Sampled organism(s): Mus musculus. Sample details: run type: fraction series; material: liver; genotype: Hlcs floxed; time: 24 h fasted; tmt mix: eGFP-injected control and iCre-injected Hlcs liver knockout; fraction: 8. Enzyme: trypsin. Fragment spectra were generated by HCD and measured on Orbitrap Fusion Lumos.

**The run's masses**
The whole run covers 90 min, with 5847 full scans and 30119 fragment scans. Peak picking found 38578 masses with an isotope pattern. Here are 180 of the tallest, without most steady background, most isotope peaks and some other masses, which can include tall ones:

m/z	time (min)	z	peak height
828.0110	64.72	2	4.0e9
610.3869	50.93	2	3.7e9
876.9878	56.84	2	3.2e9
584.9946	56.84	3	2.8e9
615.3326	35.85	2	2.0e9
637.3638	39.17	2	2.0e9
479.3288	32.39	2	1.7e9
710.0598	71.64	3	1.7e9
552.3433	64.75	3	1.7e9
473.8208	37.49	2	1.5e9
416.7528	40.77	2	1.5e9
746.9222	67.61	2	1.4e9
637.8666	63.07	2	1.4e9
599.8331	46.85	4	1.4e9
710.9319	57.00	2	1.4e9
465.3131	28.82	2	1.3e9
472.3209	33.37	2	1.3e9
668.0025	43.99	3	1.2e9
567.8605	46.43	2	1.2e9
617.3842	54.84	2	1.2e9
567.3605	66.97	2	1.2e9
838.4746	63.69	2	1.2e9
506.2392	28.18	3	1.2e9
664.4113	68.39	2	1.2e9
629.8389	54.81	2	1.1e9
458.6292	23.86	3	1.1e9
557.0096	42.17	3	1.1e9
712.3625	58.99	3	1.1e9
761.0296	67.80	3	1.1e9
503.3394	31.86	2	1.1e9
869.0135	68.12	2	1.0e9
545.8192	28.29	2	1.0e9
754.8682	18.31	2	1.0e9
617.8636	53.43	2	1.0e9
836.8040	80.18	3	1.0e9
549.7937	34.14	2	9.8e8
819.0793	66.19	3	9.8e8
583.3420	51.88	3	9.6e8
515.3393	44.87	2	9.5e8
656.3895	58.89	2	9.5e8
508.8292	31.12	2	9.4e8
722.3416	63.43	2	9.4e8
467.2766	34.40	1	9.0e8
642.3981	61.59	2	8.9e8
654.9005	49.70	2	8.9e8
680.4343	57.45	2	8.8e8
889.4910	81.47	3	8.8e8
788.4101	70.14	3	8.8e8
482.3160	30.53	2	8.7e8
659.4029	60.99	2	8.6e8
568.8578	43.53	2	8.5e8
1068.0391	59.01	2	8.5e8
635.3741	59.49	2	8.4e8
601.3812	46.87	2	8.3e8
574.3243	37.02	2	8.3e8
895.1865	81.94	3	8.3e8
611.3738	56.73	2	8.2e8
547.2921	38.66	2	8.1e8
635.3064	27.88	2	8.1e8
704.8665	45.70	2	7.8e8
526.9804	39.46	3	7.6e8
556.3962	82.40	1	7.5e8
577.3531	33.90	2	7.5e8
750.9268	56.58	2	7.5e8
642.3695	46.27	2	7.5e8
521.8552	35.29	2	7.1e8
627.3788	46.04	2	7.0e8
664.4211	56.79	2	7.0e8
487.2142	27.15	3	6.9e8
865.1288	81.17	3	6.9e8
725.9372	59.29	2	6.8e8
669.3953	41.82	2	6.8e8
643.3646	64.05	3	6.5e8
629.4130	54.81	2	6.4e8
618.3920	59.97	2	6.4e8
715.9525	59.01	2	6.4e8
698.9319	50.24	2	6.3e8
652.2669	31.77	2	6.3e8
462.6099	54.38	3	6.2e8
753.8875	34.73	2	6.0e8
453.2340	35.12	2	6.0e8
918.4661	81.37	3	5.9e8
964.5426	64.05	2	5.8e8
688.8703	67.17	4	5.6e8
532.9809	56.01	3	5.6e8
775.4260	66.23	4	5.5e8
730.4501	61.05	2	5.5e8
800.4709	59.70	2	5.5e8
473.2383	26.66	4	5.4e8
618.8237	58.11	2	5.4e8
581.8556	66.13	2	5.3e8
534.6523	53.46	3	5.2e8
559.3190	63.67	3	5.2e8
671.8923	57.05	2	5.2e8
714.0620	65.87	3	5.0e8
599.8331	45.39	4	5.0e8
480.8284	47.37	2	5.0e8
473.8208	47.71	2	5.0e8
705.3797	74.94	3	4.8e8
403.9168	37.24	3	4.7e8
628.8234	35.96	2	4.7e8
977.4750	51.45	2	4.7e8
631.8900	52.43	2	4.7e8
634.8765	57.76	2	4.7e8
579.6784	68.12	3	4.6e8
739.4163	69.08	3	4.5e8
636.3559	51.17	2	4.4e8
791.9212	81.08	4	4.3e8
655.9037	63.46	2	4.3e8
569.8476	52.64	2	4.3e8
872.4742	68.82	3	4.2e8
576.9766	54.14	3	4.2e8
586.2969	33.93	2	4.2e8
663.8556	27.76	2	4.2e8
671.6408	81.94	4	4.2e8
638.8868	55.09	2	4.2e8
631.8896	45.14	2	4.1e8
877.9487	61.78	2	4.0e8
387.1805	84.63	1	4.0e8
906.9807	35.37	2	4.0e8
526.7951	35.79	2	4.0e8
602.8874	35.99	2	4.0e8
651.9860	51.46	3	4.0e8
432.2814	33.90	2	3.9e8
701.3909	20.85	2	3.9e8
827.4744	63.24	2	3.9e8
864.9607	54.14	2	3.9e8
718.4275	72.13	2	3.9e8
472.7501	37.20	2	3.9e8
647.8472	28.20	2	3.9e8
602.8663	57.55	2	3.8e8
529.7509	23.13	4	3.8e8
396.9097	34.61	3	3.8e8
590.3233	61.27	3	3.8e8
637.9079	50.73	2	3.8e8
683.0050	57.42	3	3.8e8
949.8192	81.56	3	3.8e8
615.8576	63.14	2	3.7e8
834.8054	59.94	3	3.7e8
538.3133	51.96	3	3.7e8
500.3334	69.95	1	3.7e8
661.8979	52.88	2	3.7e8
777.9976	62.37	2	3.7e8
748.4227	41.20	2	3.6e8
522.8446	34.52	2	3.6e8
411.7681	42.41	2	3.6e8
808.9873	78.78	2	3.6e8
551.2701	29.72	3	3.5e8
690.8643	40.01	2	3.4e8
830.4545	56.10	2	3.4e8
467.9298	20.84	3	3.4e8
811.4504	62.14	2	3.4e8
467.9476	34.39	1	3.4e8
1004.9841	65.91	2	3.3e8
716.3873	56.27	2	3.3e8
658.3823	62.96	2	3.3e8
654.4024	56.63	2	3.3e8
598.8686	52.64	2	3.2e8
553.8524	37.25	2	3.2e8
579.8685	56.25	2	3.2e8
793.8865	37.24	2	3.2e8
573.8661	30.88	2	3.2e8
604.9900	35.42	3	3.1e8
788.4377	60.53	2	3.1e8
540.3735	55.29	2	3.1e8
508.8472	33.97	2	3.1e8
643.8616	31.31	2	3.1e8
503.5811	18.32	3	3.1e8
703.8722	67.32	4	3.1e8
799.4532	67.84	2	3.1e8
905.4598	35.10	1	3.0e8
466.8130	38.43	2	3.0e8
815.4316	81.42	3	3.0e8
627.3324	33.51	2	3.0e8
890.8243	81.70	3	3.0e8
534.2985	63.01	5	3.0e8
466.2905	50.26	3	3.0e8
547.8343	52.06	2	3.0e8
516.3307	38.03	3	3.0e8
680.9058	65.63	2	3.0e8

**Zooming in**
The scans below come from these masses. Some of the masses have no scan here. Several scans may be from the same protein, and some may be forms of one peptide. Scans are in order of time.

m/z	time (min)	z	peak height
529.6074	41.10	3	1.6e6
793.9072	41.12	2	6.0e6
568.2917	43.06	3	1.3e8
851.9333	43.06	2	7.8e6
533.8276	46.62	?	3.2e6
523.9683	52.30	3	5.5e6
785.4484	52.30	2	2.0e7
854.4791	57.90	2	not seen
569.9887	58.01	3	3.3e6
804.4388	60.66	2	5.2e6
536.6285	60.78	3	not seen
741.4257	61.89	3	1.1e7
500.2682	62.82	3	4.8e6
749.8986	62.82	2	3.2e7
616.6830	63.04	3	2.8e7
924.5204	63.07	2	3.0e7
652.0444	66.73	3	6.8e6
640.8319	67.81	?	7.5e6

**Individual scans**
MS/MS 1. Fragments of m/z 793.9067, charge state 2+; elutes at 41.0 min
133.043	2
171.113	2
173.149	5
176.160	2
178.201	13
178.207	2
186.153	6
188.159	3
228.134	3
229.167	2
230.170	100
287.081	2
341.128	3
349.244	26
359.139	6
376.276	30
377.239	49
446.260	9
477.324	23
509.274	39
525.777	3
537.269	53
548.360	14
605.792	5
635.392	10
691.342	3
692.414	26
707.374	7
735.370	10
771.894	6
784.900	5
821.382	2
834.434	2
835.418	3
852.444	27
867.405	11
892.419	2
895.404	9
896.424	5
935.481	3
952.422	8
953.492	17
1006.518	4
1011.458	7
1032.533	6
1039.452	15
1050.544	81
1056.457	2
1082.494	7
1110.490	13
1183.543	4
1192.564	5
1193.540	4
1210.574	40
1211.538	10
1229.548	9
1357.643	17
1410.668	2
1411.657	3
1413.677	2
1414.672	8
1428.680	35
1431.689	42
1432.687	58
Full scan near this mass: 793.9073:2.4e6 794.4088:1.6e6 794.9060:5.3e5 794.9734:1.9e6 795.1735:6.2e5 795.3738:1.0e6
Plausible peptides:
1) (+229.16)-FC(+57.02)PTC(+57.02)GSATK(+229.16) (0.99)
Protein: NAD-capped RNA hydrolase NUDT12 (Nudt12, Q9DCN1)
Peak labels: 376.28 (y1+) | 477.32 (y2+) | 548.36 (y3+) | 635.39 (y4+) | 692.41 (y5+) | 852.44 (y6+) | 953.49 (y7+) | 1050.54 (y8+) | 525.78 (y8++) | 1210.57 (y9+) | 605.79 (y9++) | 377.24 (b1+) | 537.27 (b2+) | 735.37 (b4+) | 895.40 (b5+) | 952.42 (b6+) | 1039.45 (b7+) | 1110.49 (b8+) | 1211.54 (b9+) | 834.43 (y6-H2O+) | 835.42 (y6-NH3+) | 935.48 (y7-H2O+) | 1032.53 (y8-H2O+) | 1192.56 (y9-H2O+) | 349.24 (a1+) | 509.27 (a2+) | 707.37 (a4+) | 867.41 (a5+) | 1011.46 (a7+) | 1082.49 (a8+) | 1183.54 (a9+) | 784.90 (precursor-H2O++) | 341.13 (int(C(+57.02)PT-H2O)) | 359.14 (int(C(+57.02)PT)) | 133.04 (imm. C(cam)) | 230.17 (whole tag)

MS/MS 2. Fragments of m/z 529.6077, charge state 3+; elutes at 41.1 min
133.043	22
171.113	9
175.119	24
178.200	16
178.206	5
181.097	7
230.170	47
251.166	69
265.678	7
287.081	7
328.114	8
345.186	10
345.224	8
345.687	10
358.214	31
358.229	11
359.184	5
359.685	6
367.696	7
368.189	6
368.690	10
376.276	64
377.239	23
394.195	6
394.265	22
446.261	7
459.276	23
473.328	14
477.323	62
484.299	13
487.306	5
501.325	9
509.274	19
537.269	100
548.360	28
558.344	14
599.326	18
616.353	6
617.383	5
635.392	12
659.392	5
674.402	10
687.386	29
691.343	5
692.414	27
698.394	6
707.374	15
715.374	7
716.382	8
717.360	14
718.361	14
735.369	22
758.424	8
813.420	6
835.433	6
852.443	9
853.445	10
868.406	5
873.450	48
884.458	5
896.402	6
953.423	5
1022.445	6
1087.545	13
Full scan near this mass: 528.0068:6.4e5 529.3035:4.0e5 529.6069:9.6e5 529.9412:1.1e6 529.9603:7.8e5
Same neutral mass as scan 1, in a different charge state and at about the same time. Shared peaks include that scan's b2+, b4+, y1+, y2+, y3+, y4+, y5+ and y6+.
Plausible peptides:
1) (+229.16)-FC(+57.02)PTC(+57.02)GSATK(+229.16) (0.99)
Protein: NAD-capped RNA hydrolase NUDT12 (Nudt12, Q9DCN1)
Peak labels: 376.28 (y1+) | 477.32 (y2+) | 548.36 (y3+) | 635.39 (y4+) | 692.41 (y5+) | 852.44 (y6+) | 377.24 (b1+) | 537.27 (b2+) | 735.37 (b4+) | 265.68 (y3-H2O++) | 617.38 (y4-H2O+) | 674.40 (y5-H2O+) | 717.36 (b4-H2O+) | 509.27 (a2+) | 707.37 (a4+) | 133.04 (imm. C(cam)) | 230.17 (whole tag)

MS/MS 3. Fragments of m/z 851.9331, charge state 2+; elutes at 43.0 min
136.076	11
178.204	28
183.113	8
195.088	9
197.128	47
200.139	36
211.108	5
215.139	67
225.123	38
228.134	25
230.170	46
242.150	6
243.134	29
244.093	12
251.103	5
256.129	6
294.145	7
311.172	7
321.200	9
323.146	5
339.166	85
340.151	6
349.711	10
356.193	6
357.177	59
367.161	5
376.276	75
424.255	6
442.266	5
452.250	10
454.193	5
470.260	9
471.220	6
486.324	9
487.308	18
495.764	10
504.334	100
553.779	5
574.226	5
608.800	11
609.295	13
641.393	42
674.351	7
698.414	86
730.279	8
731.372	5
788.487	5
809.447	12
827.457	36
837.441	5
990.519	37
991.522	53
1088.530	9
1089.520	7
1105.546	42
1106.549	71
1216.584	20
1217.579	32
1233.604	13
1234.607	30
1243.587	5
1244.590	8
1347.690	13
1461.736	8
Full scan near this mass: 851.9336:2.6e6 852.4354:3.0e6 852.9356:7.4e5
Plausible peptides:
1) EINLQDYEGHQK(+229.16) (0.99)
Protein: Fibrinogen alpha chain (Fga, E9PV24)
Peak labels: 376.28 (y1+) | 504.33 (y2+) | 641.39 (y3+) | 698.41 (y4+) | 827.46 (y5+) | 990.52 (y6+) | 495.76 (y6++) | 1105.55 (y7+) | 1233.60 (y8+) | 243.13 (b2+) | 357.18 (b3+) | 470.26 (b4+) | 486.32 (y2-H2O+) | 487.31 (y2-NH3+) | 809.45 (y5-H2O+) | 1088.53 (y7-NH3+) | 1216.58 (y8-NH3+) | 225.12 (b2-H2O+) | 339.17 (b3-H2O+) | 340.15 (b3-NH3+) | 452.25 (b4-H2O+) | 215.14 (a2+) | 442.27 (a4+) | 195.09 (int(GH)) | 200.14 (int(IN-CO)) | 228.13 (int(IN)) | 242.15 (int(LQ)) | 244.09 (int(QD)) | 323.15 (int(GHQ)) | 356.19 (int(NLQ)) | 471.22 (int(NLQD)) | 136.08 (imm. Y) | 230.17 (whole tag)

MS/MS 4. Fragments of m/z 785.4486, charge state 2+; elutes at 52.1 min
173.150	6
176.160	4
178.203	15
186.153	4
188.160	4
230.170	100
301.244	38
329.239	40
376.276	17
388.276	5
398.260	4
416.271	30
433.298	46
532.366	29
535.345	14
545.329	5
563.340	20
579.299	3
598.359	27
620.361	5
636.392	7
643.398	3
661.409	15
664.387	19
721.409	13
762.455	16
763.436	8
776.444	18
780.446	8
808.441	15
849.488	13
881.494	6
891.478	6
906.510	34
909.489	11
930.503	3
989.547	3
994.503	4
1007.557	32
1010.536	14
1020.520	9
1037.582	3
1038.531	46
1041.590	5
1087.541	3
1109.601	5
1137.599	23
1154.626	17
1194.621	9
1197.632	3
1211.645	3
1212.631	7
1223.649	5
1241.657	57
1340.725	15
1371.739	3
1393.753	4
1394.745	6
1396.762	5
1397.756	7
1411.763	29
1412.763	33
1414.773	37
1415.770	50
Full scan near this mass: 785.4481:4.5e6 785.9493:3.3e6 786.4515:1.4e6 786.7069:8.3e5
Plausible peptides:
1) (+229.16)-VSFTGSTEVGK(+229.16) (0.99)
Protein: Aldehyde dehydrogenase, cytosolic 1 (Aldh1a7, O35945)
Peak labels: 376.28 (y1+) | 433.30 (y2+) | 532.37 (y3+) | 661.41 (y4+) | 762.46 (y5+) | 849.49 (y6+) | 906.51 (y7+) | 1007.56 (y8+) | 1154.63 (y9+) | 1241.66 (y10+) | 329.24 (b1+) | 416.27 (b2+) | 563.34 (b3+) | 664.39 (b4+) | 721.41 (b5+) | 808.44 (b6+) | 909.49 (b7+) | 1038.53 (b8+) | 1137.60 (b9+) | 1194.62 (b10+) | 643.40 (y4-H2O+) | 989.55 (y8-H2O+) | 1223.65 (y10-H2O+) | 398.26 (b2-H2O+) | 545.33 (b3-H2O+) | 891.48 (b7-H2O+) | 1020.52 (b8-H2O+) | 301.24 (a1+) | 388.28 (a2+) | 535.35 (a3+) | 636.39 (a4+) | 780.45 (a6+) | 881.49 (a7+) | 1010.54 (a8+) | 1109.60 (a9+) | 776.44 (precursor-H2O++) | 230.17 (whole tag)

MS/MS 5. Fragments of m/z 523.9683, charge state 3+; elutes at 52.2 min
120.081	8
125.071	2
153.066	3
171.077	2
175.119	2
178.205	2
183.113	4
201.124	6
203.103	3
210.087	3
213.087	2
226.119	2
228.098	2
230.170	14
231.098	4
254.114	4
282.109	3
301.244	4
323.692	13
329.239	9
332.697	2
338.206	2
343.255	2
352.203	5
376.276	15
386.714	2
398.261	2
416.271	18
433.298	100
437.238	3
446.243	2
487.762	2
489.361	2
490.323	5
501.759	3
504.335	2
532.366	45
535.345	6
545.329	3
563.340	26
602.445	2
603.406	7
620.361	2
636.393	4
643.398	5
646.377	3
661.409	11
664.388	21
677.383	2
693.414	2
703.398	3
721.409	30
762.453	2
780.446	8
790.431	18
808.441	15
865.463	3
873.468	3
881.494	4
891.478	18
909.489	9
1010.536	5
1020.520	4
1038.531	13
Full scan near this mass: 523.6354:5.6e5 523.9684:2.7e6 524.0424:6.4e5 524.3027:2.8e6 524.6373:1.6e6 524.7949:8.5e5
Same neutral mass as scan 4, at another charge and at about the same time. Shared peaks include that scan's b6+, b7+, b8+, y1+, y2+, y3+, y4+ and y5+.
Plausible peptides:
1) (+229.16)-VSFTGSTEVGK(+229.16) (0.99)
Protein: Aldehyde dehydrogenase, cytosolic 1 (Aldh1a7, O35945)
Peak labels: 376.28 (y1+) | 433.30 (y2+) | 532.37 (y3+) | 661.41 (y4+) | 762.45 (y5+) | 329.24 (b1+) | 416.27 (b2+) | 563.34 (b3+) | 664.39 (b4+) | 721.41 (b5+) | 808.44 (b6+) | 909.49 (b7+) | 1038.53 (b8+) | 643.40 (y4-H2O+) | 398.26 (b2-H2O+) | 545.33 (b3-H2O+) | 646.38 (b4-H2O+) | 703.40 (b5-H2O+) | 790.43 (b6-H2O+) | 891.48 (b7-H2O+) | 1020.52 (b8-H2O+) | 301.24 (a1+) | 535.35 (a3+) | 636.39 (a4+) | 693.41 (a5+) | 780.45 (a6+) | 881.49 (a7+) | 1010.54 (a8+) | 203.10 (int(TE-CO)) | 213.09 (int(TE-H2O)) | 231.10 (int(TE)) | 120.08 (imm. F) | 230.17 (whole tag)

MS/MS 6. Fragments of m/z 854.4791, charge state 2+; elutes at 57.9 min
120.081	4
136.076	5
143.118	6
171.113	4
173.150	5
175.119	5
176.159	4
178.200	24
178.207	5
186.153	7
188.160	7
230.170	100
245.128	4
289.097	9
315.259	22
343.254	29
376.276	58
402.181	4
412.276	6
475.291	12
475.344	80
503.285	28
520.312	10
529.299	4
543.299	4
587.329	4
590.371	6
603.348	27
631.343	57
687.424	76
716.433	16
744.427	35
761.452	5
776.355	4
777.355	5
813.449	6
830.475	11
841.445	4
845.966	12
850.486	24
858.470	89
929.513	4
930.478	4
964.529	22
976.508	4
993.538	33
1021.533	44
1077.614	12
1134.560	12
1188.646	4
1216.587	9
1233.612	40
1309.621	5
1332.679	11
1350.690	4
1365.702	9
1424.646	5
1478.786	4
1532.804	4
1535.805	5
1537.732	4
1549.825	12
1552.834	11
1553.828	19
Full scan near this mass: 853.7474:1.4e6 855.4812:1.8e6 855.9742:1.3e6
Plausible peptides:
1) (+229.16)-LC(+57.02)QLNYPDVK(+229.16) (0.99)
Protein: NAD-capped RNA hydrolase NUDT12 (Nudt12, Q9DCN1)
Peak labels: 376.28 (y1+) | 475.34 (y2+) | 590.37 (y3+) | 687.42 (y4+) | 850.49 (y5+) | 964.53 (y6+) | 1077.61 (y7+) | 1365.70 (y9+) | 343.25 (b1+) | 503.29 (b2+) | 631.34 (b3+) | 744.43 (b4+) | 858.47 (b5+) | 1021.53 (b6+) | 1233.61 (b8+) | 1332.68 (b9+) | 1188.65 (y8-NH3+) | 841.45 (b5-NH3+) | 1216.59 (b8-NH3+) | 315.26 (a1+) | 475.29 (a2+) | 716.43 (a4+) | 830.48 (a5+) | 993.54 (a6+) | 845.97 (precursor-NH3++) | 289.10 (int(C(+57.02)Q)) | 402.18 (int(C(+57.02)QL)) | 136.08 (imm. Y) | 230.17 (whole tag)

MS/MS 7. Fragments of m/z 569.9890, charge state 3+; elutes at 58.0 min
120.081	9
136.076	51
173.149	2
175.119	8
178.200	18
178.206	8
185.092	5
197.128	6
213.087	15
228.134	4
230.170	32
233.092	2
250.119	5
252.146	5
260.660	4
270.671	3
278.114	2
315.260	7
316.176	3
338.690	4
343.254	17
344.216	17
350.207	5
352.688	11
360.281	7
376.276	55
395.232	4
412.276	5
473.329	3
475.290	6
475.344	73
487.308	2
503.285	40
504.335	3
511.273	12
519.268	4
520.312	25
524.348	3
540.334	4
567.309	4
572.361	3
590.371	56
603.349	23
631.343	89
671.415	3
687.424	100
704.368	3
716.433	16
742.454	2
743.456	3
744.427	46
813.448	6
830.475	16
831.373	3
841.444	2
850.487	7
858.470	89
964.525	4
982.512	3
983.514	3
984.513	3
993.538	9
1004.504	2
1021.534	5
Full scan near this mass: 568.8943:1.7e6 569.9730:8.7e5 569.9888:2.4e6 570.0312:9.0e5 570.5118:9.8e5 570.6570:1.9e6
The same neutral mass as scan 6, at another charge and at about the same time. Recurring here: that scan's b5+, b6+, y1+, y2+, y3+, y4+, y5+ and y6+.
Plausible peptides:
1) (+229.16)-LC(+57.02)QLNYPDVK(+229.16) (0.99)
Protein: NAD-capped RNA hydrolase NUDT12 (Nudt12, Q9DCN1)
Peak labels: 376.28 (y1+) | 475.34 (y2+) | 590.37 (y3+) | 687.42 (y4+) | 344.22 (y4++) | 850.49 (y5+) | 964.53 (y6+) | 343.25 (b1+) | 503.29 (b2+) | 631.34 (b3+) | 744.43 (b4+) | 858.47 (b5+) | 1021.53 (b6+) | 572.36 (y3-H2O+) | 841.44 (b5-NH3+) | 1004.50 (b6-NH3+) | 315.26 (a1+) | 475.29 (a2+) | 716.43 (a4+) | 830.48 (a5+) | 993.54 (a6+) | 185.09 (int(PD-CO)) | 213.09 (int(PD)) | 228.13 (int(LN)) | 250.12 (int(NY-CO)) | 278.11 (int(NY)) | 136.08 (imm. Y) | 230.17 (whole tag)

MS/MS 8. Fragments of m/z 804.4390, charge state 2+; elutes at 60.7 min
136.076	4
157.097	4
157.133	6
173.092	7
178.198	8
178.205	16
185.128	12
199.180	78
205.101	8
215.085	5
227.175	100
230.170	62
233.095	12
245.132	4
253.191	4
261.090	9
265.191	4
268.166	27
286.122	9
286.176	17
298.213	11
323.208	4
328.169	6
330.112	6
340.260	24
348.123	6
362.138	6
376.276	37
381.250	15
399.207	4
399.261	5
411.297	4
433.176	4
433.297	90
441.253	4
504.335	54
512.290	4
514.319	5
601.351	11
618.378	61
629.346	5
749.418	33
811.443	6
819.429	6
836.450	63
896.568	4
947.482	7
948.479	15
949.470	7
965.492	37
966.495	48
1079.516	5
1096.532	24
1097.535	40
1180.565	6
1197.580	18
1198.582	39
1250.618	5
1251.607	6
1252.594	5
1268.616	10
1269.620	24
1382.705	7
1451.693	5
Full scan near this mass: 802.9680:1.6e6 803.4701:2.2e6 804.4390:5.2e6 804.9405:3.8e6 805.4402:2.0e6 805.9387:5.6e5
Plausible peptides:
1) LLLATMESMNAGK(+229.16) (0.99)
Protein: Aldehyde dehydrogenase, cytosolic 1 (Aldh1a7, O35945)
Peak labels: 376.28 (y1+) | 433.30 (y2+) | 504.34 (y3+) | 618.38 (y4+) | 749.42 (y5+) | 836.45 (y6+) | 965.49 (y7+) | 1096.53 (y8+) | 1197.58 (y9+) | 1268.62 (y10+) | 227.18 (b2+) | 340.26 (b3+) | 411.30 (b4+) | 601.35 (y4-NH3+) | 819.43 (y6-NH3+) | 947.48 (y7-H2O+) | 1250.62 (y10-H2O+) | 199.18 (a2+) | 157.13 (int(LA-CO)) | 173.09 (int(AT)) | 185.13 (int(LA)) | 205.10 (int(TM-CO)) | 215.09 (int(TM-H2O)) | 233.10 (int(TM)) | 261.09 (int(ME)) | 268.17 (int(LAT-H2O)) | 286.18 (int(LAT)) | 298.21 (int(LLA)) | 330.11 (int(MES-H2O)) | 348.12 (int(MES)) | 362.14 (int(TME)) | 399.26 (int(LLAT)) | 433.18 (int(ATME)) | 230.17 (whole tag)

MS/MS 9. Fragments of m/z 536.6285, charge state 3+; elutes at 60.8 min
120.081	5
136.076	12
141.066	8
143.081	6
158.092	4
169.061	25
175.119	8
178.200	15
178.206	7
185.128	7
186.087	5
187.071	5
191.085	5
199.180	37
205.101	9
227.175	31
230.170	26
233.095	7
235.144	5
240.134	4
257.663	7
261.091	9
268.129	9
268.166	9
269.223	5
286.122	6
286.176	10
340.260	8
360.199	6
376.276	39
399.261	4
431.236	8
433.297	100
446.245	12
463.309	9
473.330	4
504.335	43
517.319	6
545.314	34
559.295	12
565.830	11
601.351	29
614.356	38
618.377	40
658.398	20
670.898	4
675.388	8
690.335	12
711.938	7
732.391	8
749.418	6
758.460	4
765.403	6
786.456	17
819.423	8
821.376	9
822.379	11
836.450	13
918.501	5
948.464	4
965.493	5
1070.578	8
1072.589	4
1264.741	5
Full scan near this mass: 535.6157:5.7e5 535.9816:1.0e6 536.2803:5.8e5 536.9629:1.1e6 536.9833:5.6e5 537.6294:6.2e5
The same neutral mass as scan 8, at another charge and at about the same time. Shared peaks include that scan's b3+, y1+, y2+, y3+, y4+, y5+, y6+ and y7+.
Plausible peptides:
1) LLLATMESMNAGK(+229.16) (0.99)
Protein: Aldehyde dehydrogenase, cytosolic 1 (Aldh1a7, O35945)
Peak labels: 376.28 (y1+) | 433.30 (y2+) | 504.34 (y3+) | 618.38 (y4+) | 749.42 (y5+) | 836.45 (y6+) | 965.49 (y7+) | 227.18 (b2+) | 340.26 (b3+) | 601.35 (y4-NH3+) | 732.39 (y5-NH3+) | 819.42 (y6-NH3+) | 948.46 (y7-NH3+) | 199.18 (a2+) | 158.09 (int(NA-CO)) | 185.13 (int(LA)) | 186.09 (int(NA)) | 205.10 (int(TM-CO)) | 233.10 (int(TM)) | 261.09 (int(ME)) | 268.17 (int(LAT-H2O)) | 286.18 (int(LAT)) | 399.26 (int(LLAT)) | 230.17 (whole tag)

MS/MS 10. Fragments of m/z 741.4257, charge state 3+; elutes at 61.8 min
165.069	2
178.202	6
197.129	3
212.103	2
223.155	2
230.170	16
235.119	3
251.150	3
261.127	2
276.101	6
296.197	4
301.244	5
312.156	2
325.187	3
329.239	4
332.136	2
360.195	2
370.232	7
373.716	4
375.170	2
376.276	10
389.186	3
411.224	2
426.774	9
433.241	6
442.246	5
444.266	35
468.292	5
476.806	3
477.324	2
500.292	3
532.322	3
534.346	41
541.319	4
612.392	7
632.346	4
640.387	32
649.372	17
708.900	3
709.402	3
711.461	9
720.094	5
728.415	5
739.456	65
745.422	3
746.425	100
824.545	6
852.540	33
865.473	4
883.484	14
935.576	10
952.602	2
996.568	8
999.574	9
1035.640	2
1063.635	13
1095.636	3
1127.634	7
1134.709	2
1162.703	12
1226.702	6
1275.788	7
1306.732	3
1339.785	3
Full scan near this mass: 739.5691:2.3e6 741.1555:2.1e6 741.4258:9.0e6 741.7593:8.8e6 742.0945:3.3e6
Plausible peptides:
1) (+229.16)-VDPVVIM(+15.99)QVIHPDGTK(+229.16) (0.99)
Protein: NAD-capped RNA hydrolase NUDT12 (Nudt12, Q9DCN1)
Peak labels: 376.28 (y1+) | 477.32 (y2+) | 534.35 (y3+) | 649.37 (y4+) | 325.19 (y4++) | 746.43 (y5+) | 373.72 (y5++) | 883.48 (y6+) | 442.25 (y6++) | 996.57 (y7+) | 1095.64 (y8+) | 329.24 (b1+) | 444.27 (b2+) | 541.32 (b3+) | 640.39 (b4+) | 739.46 (b5+) | 852.54 (b6+) | 999.57 (b7+) | 1127.63 (b8+) | 1226.70 (b9+) | 1339.79 (b10+) | 632.35 (y4-NH3+) | 728.42 (y5-H2O+) | 865.47 (y6-H2O+) | 433.24 (y6-H2O++) | 1306.73 (y10-CH4SO+) | 935.58 (b7-CH4SO+) | 1063.64 (b8-CH4SO+) | 1162.70 (b9-CH4SO+) | 1275.79 (b10-CH4SO+) | 301.24 (a1+) | 612.39 (a4+) | 711.46 (a5+) | 824.55 (a6+) | 720.09 (precursor-CH4SO+++) | 197.13 (int(PV)) | 223.16 (int(IH-CO)) | 235.12 (int(HP)) | 251.15 (int(IH)) | 261.13 (int(IM(+15.99))) | 276.10 (int(M(+15.99)Q)) | 296.20 (int(PVV)) | 312.16 (int(DPV)) | 360.20 (int(VIM(+15.99))) | 375.17 (int(M(+15.99)QV)) | 389.19 (int(IM(+15.99)Q)) | 411.22 (int(DPVV)) | 230.17 (whole tag)

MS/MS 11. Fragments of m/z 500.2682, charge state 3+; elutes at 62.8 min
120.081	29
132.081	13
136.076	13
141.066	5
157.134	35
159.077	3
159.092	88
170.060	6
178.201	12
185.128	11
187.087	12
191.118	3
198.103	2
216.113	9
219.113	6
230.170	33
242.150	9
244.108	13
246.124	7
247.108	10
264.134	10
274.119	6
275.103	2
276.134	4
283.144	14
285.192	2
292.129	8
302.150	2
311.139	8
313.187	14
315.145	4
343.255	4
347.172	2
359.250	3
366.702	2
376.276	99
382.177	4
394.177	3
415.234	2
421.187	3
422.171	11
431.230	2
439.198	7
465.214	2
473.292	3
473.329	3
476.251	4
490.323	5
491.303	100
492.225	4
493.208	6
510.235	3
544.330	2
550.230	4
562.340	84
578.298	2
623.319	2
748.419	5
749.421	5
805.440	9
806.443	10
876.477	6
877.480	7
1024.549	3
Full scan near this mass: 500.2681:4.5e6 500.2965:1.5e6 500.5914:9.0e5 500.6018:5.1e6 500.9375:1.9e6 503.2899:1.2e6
Plausible peptides:
1) ALQYFAGWADK(+229.16) (0.99)
Protein: Aldehyde dehydrogenase, cytosolic 1 (Aldh1a7, O35945)
Peak labels: 376.28 (y1+) | 491.30 (y2+) | 562.34 (y3+) | 748.42 (y4+) | 805.44 (y5+) | 876.48 (y6+) | 185.13 (b2+) | 313.19 (b3+) | 476.25 (b4+) | 623.32 (b5+) | 359.25 (y1-NH3+) | 473.29 (y2-H2O+) | 544.33 (y3-H2O+) | 157.13 (a2+) | 285.19 (a3+) | 191.12 (int(FA-CO)) | 216.11 (int(GW-CO)) | 219.11 (int(FA)) | 242.15 (int(LQ)) | 244.11 (int(GW)) | 264.13 (int(QY-CO)) | 276.13 (int(FAG)) | 283.14 (int(YF-CO)) | 292.13 (int(QY)) | 311.14 (int(YF)) | 315.15 (int(AGW)) | 382.18 (int(YFA)) | 439.20 (int(QYF)) | 510.24 (int(QYFA)) | 120.08 (imm. F) | 136.08 (imm. Y) | 159.09 (imm. W) | 230.17 (whole tag)

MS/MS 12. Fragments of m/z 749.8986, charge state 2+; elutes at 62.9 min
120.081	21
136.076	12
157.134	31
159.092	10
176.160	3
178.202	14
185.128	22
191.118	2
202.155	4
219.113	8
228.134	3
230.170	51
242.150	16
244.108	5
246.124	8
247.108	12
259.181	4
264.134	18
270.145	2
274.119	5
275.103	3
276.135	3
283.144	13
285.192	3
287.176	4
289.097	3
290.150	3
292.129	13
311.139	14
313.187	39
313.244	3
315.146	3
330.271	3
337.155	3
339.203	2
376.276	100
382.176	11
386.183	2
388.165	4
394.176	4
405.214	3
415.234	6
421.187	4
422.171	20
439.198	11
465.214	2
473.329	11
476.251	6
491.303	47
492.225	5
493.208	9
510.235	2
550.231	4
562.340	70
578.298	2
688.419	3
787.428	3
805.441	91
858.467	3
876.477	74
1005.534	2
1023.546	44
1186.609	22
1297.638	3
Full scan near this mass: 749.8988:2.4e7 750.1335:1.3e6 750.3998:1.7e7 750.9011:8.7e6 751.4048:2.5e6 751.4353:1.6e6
Same neutral mass as scan 11, at another charge and at about the same time. Shared peaks include that scan's b2+, b3+, b4+, y1+, y2+, y3+, y5+ and y6+.
Plausible peptides:
1) ALQYFAGWADK(+229.16) (0.99)
Protein: Aldehyde dehydrogenase, cytosolic 1 (Aldh1a7, O35945)
Peak labels: 376.28 (y1+) | 491.30 (y2+) | 562.34 (y3+) | 805.44 (y5+) | 876.48 (y6+) | 1023.55 (y7+) | 1186.61 (y8+) | 185.13 (b2+) | 313.19 (b3+) | 476.25 (b4+) | 787.43 (y5-H2O+) | 858.47 (y6-H2O+) | 1005.53 (y7-H2O+) | 1297.64 (y9-NH3+) | 157.13 (a2+) | 285.19 (a3+) | 191.12 (int(FA-CO)) | 219.11 (int(FA)) | 242.15 (int(LQ)) | 244.11 (int(GW)) | 264.13 (int(QY-CO)) | 276.14 (int(FAG)) | 283.14 (int(YF-CO)) | 292.13 (int(QY)) | 311.14 (int(YF)) | 315.15 (int(AGW)) | 382.18 (int(YFA)) | 386.18 (int(AGWA)) | 405.21 (int(LQY)) | 439.20 (int(QYF)) | 510.24 (int(QYFA)) | 120.08 (imm. F) | 136.08 (imm. Y) | 159.09 (imm. W) | 230.17 (whole tag)

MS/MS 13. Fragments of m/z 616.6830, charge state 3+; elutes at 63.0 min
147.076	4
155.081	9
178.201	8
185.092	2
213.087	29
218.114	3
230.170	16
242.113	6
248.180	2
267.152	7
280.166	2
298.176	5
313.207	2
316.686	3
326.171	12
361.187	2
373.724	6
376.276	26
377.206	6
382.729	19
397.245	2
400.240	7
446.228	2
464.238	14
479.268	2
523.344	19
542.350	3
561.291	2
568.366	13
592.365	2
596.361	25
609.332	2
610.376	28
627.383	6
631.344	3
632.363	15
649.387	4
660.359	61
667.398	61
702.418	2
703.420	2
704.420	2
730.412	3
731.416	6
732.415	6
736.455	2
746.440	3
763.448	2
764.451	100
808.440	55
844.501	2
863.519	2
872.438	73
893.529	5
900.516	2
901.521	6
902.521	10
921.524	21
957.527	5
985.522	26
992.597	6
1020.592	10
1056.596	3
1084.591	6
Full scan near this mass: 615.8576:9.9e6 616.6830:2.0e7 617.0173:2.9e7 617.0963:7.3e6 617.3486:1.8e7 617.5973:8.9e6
Plausible peptides:
1) (+229.16)-M(+15.99)SPVPDLVPGSFK(+229.16) (0.99)
Protein: Fibrinogen alpha chain (Fga, E9PV24)
Peak labels: 376.28 (y1+) | 523.34 (y2+) | 610.38 (y3+) | 667.40 (y4+) | 764.45 (y5+) | 382.73 (y5++) | 863.52 (y6+) | 377.21 (b1+) | 464.24 (b2+) | 561.29 (b3+) | 660.36 (b4+) | 872.44 (b6+) | 985.52 (b7+) | 1084.59 (b8+) | 592.37 (y3-H2O+) | 649.39 (y4-H2O+) | 746.44 (y5-H2O+) | 373.72 (y5-H2O++) | 400.24 (b2-CH4SO+) | 446.23 (b2-H2O+) | 596.36 (b4-CH4SO+) | 808.44 (b6-CH4SO+) | 921.52 (b7-CH4SO+) | 1020.59 (b8-CH4SO+) | 632.36 (a4+) | 957.53 (a7+) | 1056.60 (a8+) | 155.08 (int(PG)) | 185.09 (int(SP)) | 213.09 (int(PD)) | 242.11 (int(PGS)) | 326.17 (int(PDL)) | 230.17 (whole tag)

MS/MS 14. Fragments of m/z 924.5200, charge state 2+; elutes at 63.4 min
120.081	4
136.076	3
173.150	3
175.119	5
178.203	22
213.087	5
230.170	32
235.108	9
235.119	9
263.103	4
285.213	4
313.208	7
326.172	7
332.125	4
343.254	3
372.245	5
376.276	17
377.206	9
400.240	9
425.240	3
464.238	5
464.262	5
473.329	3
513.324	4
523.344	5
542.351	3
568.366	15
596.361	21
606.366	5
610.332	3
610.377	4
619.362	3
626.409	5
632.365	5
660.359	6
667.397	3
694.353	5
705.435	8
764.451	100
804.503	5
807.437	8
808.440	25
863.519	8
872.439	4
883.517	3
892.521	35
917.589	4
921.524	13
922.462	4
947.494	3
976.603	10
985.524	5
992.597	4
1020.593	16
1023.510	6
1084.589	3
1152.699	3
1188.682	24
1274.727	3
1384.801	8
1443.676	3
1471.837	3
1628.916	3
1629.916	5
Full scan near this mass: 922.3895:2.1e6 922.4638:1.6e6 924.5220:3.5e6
Same neutral mass as scan 13, in a different charge state and at about the same time. The peaks in common include that scan's b7+, b8+, y1+, y2+, y3+, y4+, y5+ and y6+.
Plausible peptides:
1) (+229.16)-M(+15.99)SPVPDLVPGSFK(+229.16) (0.99)
Protein: Fibrinogen alpha chain (Fga, E9PV24)
Peak labels: 376.28 (y1+) | 523.34 (y2+) | 610.38 (y3+) | 667.40 (y4+) | 764.45 (y5+) | 863.52 (y6+) | 976.60 (y7+) | 1188.68 (y9+) | 1384.80 (y11+) | 1471.84 (y12+) | 377.21 (b1+) | 464.24 (b2+) | 660.36 (b4+) | 872.44 (b6+) | 985.52 (b7+) | 1084.59 (b8+) | 400.24 (b2-CH4SO+) | 596.36 (b4-CH4SO+) | 808.44 (b6-CH4SO+) | 921.52 (b7-CH4SO+) | 1020.59 (b8-CH4SO+) | 632.37 (a4+) | 892.52 (precursor-CH4SO++) | 326.17 (int(PDL)) | 425.24 (int(VPDL)) | 120.08 (imm. F) | 230.17 (whole tag)

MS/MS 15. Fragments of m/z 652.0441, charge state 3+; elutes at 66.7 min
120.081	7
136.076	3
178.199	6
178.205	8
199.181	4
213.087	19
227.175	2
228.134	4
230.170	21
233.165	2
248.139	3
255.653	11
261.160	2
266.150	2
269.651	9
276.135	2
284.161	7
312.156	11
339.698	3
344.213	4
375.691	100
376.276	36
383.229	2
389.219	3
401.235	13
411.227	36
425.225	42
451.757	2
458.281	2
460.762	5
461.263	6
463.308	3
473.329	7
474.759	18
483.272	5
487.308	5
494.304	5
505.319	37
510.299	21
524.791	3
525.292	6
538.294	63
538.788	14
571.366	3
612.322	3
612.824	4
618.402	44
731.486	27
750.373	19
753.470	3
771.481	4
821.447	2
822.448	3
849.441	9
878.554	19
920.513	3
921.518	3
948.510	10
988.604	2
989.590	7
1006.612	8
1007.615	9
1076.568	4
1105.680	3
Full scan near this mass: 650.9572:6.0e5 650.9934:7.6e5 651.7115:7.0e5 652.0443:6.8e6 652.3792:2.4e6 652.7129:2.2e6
Plausible peptides:
1) (+229.16)-NGHPDVVQFLLEK(+229.16) (0.99)
Protein: NAD-capped RNA hydrolase NUDT12 (Nudt12, Q9DCN1)
Peak labels: 376.28 (y1+) | 505.32 (y2+) | 618.40 (y3+) | 731.49 (y4+) | 878.55 (y5+) | 1006.61 (y6+) | 1105.68 (y7+) | 344.21 (b1+) | 401.24 (b2+) | 538.29 (b3+) | 269.65 (b3++) | 750.37 (b5+) | 375.69 (b5++) | 849.44 (b6+) | 425.23 (b6++) | 948.51 (b7+) | 474.76 (b7++) | 1076.57 (b8+) | 538.79 (b8++) | 612.32 (b9++) | 487.31 (y2-H2O+) | 988.60 (y6-H2O+) | 989.59 (y6-NH3+) | 510.30 (a3+) | 821.45 (a6+) | 920.51 (a7+) | 199.18 (int(LL-CO)) | 213.09 (int(PD)) | 227.18 (int(LL)) | 228.13 (int(VQ)) | 233.17 (int(FL-CO)) | 248.14 (int(QF-CO)) | 261.16 (int(FL)) | 276.14 (int(QF)) | 312.16 (int(PDV)) | 389.22 (int(QFL)) | 411.23 (int(PDVV)) | 120.08 (imm. F) | 230.17 (whole tag) | 612.82 (b9++ iso1) | 921.52 (a7+ iso1) | 1007.62 (y6+ iso1)

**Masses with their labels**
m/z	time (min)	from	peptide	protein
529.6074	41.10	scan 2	(+229.16)-FC(+57.02)PTC(+57.02)GSATK(+229.16)	Nudt12
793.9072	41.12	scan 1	(+229.16)-FC(+57.02)PTC(+57.02)GSATK(+229.16)	Nudt12
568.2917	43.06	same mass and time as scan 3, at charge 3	EINLQDYEGHQK(+229.16)	Fga
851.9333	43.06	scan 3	EINLQDYEGHQK(+229.16)	Fga
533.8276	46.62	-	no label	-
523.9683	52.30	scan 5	(+229.16)-VSFTGSTEVGK(+229.16)	Aldh1a7
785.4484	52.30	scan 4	(+229.16)-VSFTGSTEVGK(+229.16)	Aldh1a7
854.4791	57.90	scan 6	(+229.16)-LC(+57.02)QLNYPDVK(+229.16)	Nudt12
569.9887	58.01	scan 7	(+229.16)-LC(+57.02)QLNYPDVK(+229.16)	Nudt12
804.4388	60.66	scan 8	LLLATMESMNAGK(+229.16)	Aldh1a7
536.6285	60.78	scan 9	LLLATMESMNAGK(+229.16)	Aldh1a7
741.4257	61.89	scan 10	(+229.16)-VDPVVIM(+15.99)QVIHPDGTK(+229.16)	Nudt12
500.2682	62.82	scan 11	ALQYFAGWADK(+229.16)	Aldh1a7
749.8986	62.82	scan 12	ALQYFAGWADK(+229.16)	Aldh1a7
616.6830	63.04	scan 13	(+229.16)-M(+15.99)SPVPDLVPGSFK(+229.16)	Fga
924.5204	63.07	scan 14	(+229.16)-M(+15.99)SPVPDLVPGSFK(+229.16)	Fga
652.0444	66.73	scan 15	(+229.16)-NGHPDVVQFLLEK(+229.16)	Nudt12
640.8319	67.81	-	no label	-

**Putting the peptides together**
- Scans 1, 2, 6, 7, 10 and 15: 4 peptides of NAD-capped RNA hydrolase NUDT12 (Nudt12, Q9DCN1). These scans cover residues 56-68, 176-185, 283-292 and 321-336 of its 462 residues.
- Scans 3, 13 and 14: 2 peptides of Fibrinogen alpha chain (Fga, E9PV24). These scans cover residues 192-203 and 227-239 of its 789 residues.
- Scans 4, 5, 8, 9, 11 and 12: 3 peptides of Aldehyde dehydrogenase, cytosolic 1 (Aldh1a7, O35945). These scans cover residues 101-113, 129-139 and 242-252 of its 501 residues.